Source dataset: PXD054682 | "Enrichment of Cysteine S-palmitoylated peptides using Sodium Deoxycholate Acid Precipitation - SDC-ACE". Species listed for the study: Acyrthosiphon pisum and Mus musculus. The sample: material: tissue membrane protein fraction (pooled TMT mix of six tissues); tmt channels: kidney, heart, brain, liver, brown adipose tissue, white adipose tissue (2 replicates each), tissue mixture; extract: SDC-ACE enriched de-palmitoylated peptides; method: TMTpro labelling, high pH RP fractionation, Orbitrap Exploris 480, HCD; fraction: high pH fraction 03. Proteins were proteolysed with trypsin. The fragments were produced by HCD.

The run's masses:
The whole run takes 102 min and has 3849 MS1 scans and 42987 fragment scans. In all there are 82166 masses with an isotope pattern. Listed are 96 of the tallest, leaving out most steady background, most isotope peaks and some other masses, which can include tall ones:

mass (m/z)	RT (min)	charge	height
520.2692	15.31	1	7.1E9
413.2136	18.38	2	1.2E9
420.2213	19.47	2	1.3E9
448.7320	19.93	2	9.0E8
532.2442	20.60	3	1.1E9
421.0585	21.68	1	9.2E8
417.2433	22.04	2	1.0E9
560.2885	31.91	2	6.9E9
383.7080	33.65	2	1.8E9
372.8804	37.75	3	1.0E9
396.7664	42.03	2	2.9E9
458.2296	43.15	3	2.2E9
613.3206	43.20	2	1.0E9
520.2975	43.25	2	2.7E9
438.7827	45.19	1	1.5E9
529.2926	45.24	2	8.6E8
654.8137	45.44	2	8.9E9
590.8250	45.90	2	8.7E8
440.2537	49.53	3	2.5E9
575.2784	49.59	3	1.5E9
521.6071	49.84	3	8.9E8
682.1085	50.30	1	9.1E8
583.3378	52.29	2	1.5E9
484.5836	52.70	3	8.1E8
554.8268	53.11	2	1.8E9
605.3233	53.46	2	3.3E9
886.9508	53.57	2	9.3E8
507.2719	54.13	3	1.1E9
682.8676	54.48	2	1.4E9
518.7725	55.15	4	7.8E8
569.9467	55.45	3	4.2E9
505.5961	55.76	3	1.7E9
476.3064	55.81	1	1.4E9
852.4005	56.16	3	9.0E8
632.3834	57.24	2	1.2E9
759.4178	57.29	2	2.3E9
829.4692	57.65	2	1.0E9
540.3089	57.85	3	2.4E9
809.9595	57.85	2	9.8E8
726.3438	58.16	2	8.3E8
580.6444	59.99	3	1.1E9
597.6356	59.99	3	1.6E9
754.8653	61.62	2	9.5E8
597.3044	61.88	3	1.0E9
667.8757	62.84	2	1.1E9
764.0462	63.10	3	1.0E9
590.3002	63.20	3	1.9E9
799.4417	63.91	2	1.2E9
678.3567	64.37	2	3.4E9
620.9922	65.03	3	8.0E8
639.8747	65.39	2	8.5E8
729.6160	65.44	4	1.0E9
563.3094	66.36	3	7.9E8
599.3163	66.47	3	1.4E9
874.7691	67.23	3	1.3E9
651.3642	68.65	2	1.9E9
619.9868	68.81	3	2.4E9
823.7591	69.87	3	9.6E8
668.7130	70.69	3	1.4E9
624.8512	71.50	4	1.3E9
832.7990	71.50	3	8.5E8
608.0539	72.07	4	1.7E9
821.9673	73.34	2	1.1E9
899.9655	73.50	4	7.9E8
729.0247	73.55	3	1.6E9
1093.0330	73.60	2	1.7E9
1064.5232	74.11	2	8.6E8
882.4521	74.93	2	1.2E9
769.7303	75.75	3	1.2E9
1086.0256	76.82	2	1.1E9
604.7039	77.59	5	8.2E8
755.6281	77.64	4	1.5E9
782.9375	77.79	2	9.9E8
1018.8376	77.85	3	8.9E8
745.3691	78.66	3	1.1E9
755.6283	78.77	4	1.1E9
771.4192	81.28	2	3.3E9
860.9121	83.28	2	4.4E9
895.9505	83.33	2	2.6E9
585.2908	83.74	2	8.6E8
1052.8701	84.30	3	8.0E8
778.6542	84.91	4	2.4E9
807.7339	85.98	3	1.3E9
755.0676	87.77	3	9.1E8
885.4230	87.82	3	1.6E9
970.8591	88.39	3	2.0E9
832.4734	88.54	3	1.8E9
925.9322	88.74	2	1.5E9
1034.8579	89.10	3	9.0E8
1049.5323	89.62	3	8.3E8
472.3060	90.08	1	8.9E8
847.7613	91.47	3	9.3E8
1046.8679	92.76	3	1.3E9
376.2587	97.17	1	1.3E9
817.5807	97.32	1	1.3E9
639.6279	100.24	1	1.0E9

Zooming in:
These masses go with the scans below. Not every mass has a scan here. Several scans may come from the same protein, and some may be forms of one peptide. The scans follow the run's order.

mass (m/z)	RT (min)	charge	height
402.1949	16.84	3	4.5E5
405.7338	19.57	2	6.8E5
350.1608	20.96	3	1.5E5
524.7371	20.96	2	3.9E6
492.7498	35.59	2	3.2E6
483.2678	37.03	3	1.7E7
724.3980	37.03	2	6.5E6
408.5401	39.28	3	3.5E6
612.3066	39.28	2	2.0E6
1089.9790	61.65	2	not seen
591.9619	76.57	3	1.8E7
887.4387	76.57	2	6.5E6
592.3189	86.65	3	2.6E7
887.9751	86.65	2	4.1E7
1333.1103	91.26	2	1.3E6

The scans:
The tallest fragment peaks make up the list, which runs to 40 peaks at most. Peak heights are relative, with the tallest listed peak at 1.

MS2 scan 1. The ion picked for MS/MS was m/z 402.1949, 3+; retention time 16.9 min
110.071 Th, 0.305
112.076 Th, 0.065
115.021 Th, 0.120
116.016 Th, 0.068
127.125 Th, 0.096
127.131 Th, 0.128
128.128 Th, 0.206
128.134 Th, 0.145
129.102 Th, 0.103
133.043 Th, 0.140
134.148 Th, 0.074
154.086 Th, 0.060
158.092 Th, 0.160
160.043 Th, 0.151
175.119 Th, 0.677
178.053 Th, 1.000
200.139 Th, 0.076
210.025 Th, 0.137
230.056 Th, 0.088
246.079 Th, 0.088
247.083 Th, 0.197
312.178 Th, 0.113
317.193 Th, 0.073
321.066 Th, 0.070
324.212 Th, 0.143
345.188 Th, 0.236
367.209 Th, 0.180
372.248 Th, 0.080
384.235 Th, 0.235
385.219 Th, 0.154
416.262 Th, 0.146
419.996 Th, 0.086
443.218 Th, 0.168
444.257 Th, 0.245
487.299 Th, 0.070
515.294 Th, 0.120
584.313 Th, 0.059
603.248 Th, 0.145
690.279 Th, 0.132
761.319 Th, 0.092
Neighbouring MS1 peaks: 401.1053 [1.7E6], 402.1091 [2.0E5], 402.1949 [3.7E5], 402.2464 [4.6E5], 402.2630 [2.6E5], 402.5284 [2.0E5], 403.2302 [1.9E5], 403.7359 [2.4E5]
Ion assignments:
175.119  y1
312.178  y2
443.218  y3
603.248  y4
690.279  y5
761.319  y6
345.188  b3
444.257  b4
515.294  b5
158.092  y1-NH3
584.313  b6-H2O
317.193  a3
416.262  a4
487.299  a5
110.071  imm H
133.043  imm C(cam)
Best match: RSTVASC[Carbamidomethyl]MHR
Match confidence: 99%

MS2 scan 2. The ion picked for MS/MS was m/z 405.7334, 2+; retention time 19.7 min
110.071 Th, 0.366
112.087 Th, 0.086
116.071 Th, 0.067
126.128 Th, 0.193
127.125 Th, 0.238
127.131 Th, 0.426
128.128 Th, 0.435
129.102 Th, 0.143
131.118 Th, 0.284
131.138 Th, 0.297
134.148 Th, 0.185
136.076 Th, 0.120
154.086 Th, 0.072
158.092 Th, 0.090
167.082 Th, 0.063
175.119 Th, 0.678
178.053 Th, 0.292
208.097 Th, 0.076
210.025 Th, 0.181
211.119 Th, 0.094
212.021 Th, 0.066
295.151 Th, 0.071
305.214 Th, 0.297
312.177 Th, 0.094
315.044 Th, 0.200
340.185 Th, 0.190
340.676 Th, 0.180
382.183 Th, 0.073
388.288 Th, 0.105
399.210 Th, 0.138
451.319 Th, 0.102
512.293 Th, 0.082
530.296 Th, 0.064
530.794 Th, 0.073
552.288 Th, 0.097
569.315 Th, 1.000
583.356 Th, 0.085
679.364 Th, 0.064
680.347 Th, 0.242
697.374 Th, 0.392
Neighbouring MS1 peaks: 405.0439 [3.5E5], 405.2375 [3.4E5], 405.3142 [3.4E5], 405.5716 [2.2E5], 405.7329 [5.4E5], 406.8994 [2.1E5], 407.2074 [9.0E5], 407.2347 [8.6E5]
Ion assignments:
175.119  y1
312.177  y2
399.210  y3
512.293  y4
569.315  y5
697.374  y6
158.092  y1-NH3
295.151  y2-NH3
382.183  y3-NH3
552.288  y5-NH3
679.364  y6-H2O
680.347  y6-NH3
340.185  y6-H2O²⁺
340.676  y6-NH3²⁺
110.071  imm H
112.087  imm R-NH3
Best match: LQGISHR
Match confidence: 95%

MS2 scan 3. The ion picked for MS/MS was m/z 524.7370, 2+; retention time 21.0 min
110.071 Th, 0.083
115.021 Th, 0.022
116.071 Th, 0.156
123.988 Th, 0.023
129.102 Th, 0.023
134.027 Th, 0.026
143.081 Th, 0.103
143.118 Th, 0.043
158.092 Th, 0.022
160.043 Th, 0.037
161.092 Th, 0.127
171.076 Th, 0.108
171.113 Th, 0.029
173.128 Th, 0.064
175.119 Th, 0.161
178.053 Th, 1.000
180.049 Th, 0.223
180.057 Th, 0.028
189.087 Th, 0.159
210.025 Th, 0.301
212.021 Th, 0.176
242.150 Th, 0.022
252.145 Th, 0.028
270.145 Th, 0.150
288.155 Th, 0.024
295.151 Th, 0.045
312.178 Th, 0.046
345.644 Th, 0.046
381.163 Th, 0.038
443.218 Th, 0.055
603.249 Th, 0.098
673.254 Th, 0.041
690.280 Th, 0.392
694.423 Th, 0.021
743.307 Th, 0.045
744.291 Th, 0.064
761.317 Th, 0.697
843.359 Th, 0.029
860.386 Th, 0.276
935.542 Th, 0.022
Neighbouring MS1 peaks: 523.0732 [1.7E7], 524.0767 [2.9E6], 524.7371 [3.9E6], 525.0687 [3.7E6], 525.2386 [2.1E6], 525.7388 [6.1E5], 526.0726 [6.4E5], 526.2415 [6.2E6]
Compared with scan 1, this peptide measures about 156.10 Da lighter. The peaks in common include that scan's y1, y2, y3, y4, y5 and y6. Moved by the same mass: that scan's b3 to 189.087 (b2 here), b4 to 288.155 (b3 here).
Ion assignments:
175.119  y1
312.178  y2
443.218  y3
603.249  y4
690.280  y5
345.644  y5²⁺
761.317  y6
381.163  y6²⁺
860.386  y7
189.087  b2
288.155  b3
158.092  y1-NH3
295.151  y2-NH3
673.254  y5-NH3
743.307  y6-H2O
744.291  y6-NH3
843.359  y7-NH3
171.076  b2-H2O
270.145  b3-H2O
161.092  a2
143.118  internal VA-CO
171.113  internal VA
110.071  imm H
Best match: STVASC[Carbamidomethyl]MHR
Match confidence: 99%

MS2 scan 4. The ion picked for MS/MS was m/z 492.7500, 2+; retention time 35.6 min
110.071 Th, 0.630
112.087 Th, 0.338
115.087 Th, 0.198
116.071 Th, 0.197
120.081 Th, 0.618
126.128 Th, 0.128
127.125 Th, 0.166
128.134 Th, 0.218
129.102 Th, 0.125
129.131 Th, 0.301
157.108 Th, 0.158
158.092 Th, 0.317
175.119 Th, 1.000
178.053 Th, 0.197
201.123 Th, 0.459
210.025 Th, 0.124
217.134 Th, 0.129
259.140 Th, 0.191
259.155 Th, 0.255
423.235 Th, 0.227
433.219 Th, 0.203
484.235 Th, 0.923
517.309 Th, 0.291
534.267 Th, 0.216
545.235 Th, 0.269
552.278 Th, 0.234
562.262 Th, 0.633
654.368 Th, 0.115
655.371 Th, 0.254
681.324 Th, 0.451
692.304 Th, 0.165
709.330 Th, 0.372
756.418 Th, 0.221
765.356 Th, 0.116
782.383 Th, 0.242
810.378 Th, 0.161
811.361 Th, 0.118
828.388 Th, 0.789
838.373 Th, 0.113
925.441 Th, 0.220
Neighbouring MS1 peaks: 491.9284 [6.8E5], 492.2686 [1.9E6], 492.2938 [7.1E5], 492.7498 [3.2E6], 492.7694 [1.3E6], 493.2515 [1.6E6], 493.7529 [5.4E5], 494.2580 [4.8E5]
Ion assignments:
175.119  y1
423.235  y3
552.278  y4
681.324  y5
828.388  y6
433.219  b3
562.262  b4
709.330  b5
810.378  b6
157.108  y1-H2O
158.092  y1-NH3
259.140  y2-NH3
534.267  y4-H2O
811.361  y6-NH3
545.235  b4-NH3
692.304  b5-NH3
782.383  a6
484.235  precursor-NH3²⁺
112.087  imm R-NH3
120.081  imm F
Best match: RFEEFTR
Match confidence: 99%

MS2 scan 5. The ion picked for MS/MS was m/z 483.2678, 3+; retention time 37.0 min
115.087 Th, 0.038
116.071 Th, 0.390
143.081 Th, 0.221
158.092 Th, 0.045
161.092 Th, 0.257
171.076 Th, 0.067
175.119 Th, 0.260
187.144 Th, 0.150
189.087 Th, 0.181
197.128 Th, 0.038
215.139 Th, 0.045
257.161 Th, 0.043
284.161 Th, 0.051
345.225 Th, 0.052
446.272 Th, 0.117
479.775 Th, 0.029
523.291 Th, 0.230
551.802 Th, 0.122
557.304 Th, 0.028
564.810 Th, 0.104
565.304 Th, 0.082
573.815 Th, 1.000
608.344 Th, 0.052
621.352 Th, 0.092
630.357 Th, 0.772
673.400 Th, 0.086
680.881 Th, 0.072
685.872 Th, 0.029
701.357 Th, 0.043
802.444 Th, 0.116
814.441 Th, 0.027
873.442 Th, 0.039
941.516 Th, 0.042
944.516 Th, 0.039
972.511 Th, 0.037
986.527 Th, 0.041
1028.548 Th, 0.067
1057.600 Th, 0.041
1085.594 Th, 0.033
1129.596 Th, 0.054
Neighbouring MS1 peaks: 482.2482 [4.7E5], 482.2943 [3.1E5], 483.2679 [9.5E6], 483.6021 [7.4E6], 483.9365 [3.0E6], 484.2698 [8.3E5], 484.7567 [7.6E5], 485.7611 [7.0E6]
Ion assignments:
175.119  y1
345.225  y3
446.272  y4
673.400  y6
802.444  y7
479.775  y8²⁺
523.291  y9²⁺
573.815  y10²⁺
630.357  y11²⁺
680.881  y12²⁺
189.087  b2
158.092  y1-NH3
257.161  y2-NH3
557.304  y5-NH3
941.516  y8-NH3
1028.548  y9-NH3
1129.596  y10-NH3
564.810  y10-H2O²⁺
565.304  y10-NH3²⁺
621.352  y11-H2O²⁺
171.076  b2-H2O
284.161  b3-H2O
161.092  a2
187.144  internal TI-CO
197.128  internal TI-H2O
215.139  internal TI
Best match: STITSREVQTAVR
Match confidence: 99%

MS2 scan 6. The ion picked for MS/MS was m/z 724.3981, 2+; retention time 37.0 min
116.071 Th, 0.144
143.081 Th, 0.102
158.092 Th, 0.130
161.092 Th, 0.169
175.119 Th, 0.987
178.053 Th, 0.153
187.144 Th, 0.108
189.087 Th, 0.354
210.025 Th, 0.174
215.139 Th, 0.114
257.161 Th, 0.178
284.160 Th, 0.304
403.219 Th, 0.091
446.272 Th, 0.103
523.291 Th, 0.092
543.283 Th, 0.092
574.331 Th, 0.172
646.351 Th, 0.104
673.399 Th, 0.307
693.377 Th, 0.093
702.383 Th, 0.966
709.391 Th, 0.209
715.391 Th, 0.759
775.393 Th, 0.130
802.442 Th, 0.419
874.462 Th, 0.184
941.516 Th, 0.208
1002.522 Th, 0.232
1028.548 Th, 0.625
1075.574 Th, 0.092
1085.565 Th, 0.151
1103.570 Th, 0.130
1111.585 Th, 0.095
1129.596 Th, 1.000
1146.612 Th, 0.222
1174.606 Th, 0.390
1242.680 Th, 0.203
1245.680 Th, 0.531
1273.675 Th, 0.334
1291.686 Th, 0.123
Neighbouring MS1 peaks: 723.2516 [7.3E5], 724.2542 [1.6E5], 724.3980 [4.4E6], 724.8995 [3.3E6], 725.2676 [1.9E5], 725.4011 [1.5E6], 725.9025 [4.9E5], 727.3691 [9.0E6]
The same neutral mass as scan 5, at another charge and at about the same time. Recurring here: that scan's b2, y1, y4, y6, y7 and y9²⁺.
Ion assignments:
175.119  y1
446.272  y4
574.331  y5
673.399  y6
802.442  y7
523.291  y9²⁺
1146.612  y10
189.087  b2
403.219  b4
646.351  b6
775.393  b7
874.462  b8
1002.522  b9
1103.570  b10
1174.606  b11
1273.675  b12
158.092  y1-NH3
257.161  y2-NH3
941.516  y8-NH3
1028.548  y9-NH3
1129.596  y10-NH3
1242.680  y11-NH3
284.160  b3-H2O
1085.565  b10-H2O
543.283  b10-H2O²⁺
161.092  a2
1075.574  a10
1245.680  a12
715.391  precursor-H2O²⁺
187.144  internal TI-CO
215.139  internal TI
Best match: STITSREVQTAVR
Match confidence: 99%

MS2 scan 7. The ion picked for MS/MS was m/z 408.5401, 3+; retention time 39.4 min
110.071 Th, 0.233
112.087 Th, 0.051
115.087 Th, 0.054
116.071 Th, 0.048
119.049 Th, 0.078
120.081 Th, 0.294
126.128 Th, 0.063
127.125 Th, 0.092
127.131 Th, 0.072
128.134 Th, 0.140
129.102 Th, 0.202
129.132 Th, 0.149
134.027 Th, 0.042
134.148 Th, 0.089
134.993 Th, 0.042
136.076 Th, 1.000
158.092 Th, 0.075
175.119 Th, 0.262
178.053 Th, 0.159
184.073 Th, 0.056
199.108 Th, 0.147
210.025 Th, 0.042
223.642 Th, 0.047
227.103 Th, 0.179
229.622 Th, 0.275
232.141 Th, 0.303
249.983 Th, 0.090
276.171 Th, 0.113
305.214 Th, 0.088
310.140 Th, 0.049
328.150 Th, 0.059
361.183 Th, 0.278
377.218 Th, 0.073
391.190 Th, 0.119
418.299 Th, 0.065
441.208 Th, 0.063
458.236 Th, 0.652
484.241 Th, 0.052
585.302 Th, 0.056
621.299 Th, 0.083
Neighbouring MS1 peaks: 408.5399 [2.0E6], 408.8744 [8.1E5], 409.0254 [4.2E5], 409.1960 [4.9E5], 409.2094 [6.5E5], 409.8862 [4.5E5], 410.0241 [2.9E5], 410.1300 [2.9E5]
Ion assignments:
175.119  y1
232.141  y2
361.183  y3
458.236  y4
229.622  y4²⁺
621.299  y5
276.171  b2
377.218  b3
158.092  y1-NH3
441.208  y4-NH3
585.302  b5-H2O
199.108  internal TP
227.103  internal PE
310.140  internal TPE-H2O
328.150  internal TPE
112.087  imm R-NH3
120.081  imm F
136.076  imm Y
Best match: FKTPEYPEGR
Match confidence: 99%

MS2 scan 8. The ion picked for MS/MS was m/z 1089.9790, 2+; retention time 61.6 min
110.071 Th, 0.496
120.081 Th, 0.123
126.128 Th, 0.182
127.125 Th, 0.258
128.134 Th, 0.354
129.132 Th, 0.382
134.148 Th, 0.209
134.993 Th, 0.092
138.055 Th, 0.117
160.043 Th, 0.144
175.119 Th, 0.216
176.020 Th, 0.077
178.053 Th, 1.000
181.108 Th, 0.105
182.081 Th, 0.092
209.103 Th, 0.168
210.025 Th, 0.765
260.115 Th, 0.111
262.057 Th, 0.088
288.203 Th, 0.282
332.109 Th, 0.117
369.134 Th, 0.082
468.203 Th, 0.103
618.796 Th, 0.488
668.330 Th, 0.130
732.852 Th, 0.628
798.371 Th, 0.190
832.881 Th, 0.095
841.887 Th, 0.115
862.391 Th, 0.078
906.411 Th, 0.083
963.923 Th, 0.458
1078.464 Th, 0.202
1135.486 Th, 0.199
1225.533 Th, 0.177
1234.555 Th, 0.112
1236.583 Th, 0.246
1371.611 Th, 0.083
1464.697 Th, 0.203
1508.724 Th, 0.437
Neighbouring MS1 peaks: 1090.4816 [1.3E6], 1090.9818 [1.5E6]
Ion assignments: no ion series assigned
Best match: unknown

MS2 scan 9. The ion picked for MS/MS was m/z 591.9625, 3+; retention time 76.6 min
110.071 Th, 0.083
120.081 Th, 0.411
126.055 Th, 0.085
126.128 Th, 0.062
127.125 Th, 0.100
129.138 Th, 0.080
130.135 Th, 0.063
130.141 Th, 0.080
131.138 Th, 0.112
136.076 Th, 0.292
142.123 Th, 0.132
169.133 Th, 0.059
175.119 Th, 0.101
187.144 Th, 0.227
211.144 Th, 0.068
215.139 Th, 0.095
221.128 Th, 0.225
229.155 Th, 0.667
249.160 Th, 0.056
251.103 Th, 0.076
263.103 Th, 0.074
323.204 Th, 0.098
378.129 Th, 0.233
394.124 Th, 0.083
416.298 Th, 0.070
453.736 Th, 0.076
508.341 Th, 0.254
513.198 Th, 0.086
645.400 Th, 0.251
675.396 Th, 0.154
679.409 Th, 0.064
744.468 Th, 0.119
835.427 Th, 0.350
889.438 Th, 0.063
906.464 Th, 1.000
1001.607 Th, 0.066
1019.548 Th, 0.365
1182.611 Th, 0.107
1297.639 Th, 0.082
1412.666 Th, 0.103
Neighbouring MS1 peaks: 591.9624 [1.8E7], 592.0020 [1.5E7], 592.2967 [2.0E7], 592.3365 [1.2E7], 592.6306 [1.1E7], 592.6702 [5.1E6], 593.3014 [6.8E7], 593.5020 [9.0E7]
Ion assignments:
175.119  y1
416.298  y3
675.396  y5
835.427  y6
906.464  y7
453.736  y7²⁺
1019.548  y8
1182.611  y9
1297.639  y10
1412.666  y11
215.139  b2
889.438  y7-NH3
187.144  a2
263.103  internal FD
378.129  internal FDD
394.124  internal DDY
120.081  imm F
136.076  imm Y
Best match: ITFDDYIAC[Carbamidomethyl]C[Carbamidomethyl]VKLR
Match confidence: 99%

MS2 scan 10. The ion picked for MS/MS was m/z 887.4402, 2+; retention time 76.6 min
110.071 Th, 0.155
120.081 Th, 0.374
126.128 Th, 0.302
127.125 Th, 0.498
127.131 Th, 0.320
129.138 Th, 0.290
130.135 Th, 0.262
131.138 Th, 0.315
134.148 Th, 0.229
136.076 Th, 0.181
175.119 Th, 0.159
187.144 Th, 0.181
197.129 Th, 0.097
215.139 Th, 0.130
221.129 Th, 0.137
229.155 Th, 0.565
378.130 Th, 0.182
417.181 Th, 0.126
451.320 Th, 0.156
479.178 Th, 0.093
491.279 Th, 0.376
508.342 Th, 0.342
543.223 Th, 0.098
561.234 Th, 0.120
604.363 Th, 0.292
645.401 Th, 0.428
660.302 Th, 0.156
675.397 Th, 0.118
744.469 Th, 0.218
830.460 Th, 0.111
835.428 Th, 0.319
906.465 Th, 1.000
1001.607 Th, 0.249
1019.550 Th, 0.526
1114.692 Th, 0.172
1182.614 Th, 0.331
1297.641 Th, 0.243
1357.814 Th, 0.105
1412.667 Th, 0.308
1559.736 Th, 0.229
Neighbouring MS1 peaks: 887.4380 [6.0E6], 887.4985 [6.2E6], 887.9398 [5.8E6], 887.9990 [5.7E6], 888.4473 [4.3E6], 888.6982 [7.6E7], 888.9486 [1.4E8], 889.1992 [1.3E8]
The same neutral mass as scan 9, at another charge and at about the same time. The peaks in common include that scan's y1, y5, y6, y7, y8, y9, y10 and y11.
Ion assignments:
175.119  y1
675.397  y5
835.428  y6
906.465  y7
1019.550  y8
1182.614  y9
1297.641  y10
1412.667  y11
1559.736  y12
215.139  b2
197.129  b2-H2O
187.144  a2
378.130  internal FDD
479.178  internal TFDD
120.081  imm F
136.076  imm Y
Best match: ITFDDYIAC[Carbamidomethyl]C[Carbamidomethyl]VKLR
Match confidence: 99%

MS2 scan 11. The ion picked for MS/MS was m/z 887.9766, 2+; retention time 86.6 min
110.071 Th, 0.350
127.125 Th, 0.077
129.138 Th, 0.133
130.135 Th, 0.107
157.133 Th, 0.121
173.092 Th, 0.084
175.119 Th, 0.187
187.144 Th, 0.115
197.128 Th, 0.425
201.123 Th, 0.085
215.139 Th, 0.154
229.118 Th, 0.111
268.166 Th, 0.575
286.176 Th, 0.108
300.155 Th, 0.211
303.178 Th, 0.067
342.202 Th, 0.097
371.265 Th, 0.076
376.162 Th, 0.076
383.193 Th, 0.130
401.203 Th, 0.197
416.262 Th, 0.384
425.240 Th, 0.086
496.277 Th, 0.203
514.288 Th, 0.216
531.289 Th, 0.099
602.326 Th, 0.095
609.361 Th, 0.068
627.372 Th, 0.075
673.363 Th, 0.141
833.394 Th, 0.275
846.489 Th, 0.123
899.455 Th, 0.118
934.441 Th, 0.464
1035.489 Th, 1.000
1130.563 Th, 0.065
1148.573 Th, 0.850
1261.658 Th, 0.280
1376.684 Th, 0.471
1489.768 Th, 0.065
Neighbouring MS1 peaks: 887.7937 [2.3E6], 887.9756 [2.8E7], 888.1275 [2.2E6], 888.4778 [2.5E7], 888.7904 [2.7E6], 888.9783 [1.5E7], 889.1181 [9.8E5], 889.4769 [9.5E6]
Ion assignments:
175.119  y1
303.178  y2
416.262  y3
531.289  y4
602.326  y5
673.363  y6
833.394  y7
934.441  y8
1035.489  y9
1148.573  y10
1261.658  y11
1376.684  y12
1489.768  y13
215.139  b2
286.176  b3
514.288  b5
627.372  b6
1130.563  y10-H2O
197.128  b2-H2O
268.166  b3-H2O
496.277  b5-H2O
609.361  b6-H2O
187.144  a2
173.092  internal TA
201.123  internal ID-CO
229.118  internal ID
300.155  internal AID
342.202  internal IDI
401.203  internal TAID
Best match: LTAIDILTTC[Carbamidomethyl]AADIQR
Match confidence: 99%

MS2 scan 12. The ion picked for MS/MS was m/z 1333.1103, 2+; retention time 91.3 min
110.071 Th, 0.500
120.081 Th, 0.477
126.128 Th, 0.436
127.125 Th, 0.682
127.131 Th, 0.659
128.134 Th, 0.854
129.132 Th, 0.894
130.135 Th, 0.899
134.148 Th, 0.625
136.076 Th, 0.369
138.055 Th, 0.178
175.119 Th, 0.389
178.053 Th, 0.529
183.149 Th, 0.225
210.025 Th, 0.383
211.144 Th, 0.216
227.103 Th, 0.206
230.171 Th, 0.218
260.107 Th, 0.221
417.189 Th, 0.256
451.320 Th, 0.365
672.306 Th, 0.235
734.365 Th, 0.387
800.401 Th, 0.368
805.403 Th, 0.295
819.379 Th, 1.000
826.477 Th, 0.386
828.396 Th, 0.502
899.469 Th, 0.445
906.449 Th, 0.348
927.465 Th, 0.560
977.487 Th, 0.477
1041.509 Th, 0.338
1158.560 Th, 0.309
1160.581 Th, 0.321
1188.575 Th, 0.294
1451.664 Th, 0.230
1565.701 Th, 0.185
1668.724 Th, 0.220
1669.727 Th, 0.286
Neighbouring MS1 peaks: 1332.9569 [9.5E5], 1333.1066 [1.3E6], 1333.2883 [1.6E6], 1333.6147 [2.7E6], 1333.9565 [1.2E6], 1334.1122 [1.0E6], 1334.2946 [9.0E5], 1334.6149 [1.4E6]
Ion assignments:
672.306  b6
828.396  b8
927.465  b9
1041.509  b10
1188.575  b11
1668.724  b15
800.401  a8
899.469  a9
1160.581  a11
120.081  imm F
136.076  imm Y
1669.727  b15 13C
Best match: RDSGQQGVVNFSYDDFIQC[Carbamidomethyl]VMTV
Match confidence: 90%

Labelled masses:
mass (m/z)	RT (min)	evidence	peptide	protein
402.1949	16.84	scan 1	RSTVASC[Carbamidomethyl]MHR	Camk2a
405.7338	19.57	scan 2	LQGISHR	Snrnp200 (or a close relative)
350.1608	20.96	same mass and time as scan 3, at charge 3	STVASC[Carbamidomethyl]MHR	Camk2a
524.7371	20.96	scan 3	STVASC[Carbamidomethyl]MHR	Camk2a
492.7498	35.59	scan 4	RFEEFTR	Acacb
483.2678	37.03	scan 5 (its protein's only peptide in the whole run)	STITSREVQTAVR	H2bu2 (or a close relative) (rests on one peptide)
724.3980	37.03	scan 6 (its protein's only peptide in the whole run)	STITSREVQTAVR	H2bu2 (or a close relative) (rests on one peptide)
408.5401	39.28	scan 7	FKTPEYPEGR	Acacb
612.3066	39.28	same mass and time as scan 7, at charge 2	FKTPEYPEGR	Acacb
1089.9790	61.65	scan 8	unknown	-
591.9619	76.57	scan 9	ITFDDYIAC[Carbamidomethyl]C[Carbamidomethyl]VKLR	Sri
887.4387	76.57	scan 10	ITFDDYIAC[Carbamidomethyl]C[Carbamidomethyl]VKLR	Sri
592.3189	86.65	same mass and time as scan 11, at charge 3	LTAIDILTTC[Carbamidomethyl]AADIQR	Snrnp200
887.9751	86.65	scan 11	LTAIDILTTC[Carbamidomethyl]AADIQR	Snrnp200
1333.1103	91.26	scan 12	RDSGQQGVVNFSYDDFIQC[Carbamidomethyl]VMTV	Sri

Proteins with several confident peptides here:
- Scans 1 and 3: 2 peptides of Calcium/calmodulin-dependent protein kinase type II subunit alpha (Camk2a, P11798). These scans cover residues 274-283 of its 478 residues.
- Scans 2 and 11: 2 peptides of U5 small nuclear ribonucleoprotein 200 kDa helicase (Snrnp200, Q6P4T2). These scans cover residues 1571-1586 and 1773-1779 of its 2136 residues. 1 of the peptides could also come from a close relative.
- Scans 4 and 7: 2 peptides of Acetyl-CoA carboxylase 2 (Acacb, E9Q4Z2). These scans cover residues 1364-1370 and 1767-1776 of its 2448 residues.
- Scans 9, 10 and 12: 2 peptides of Sorcin (Sri, Q6P069). These scans cover residues 154-167 and 176-198 of its 198 residues.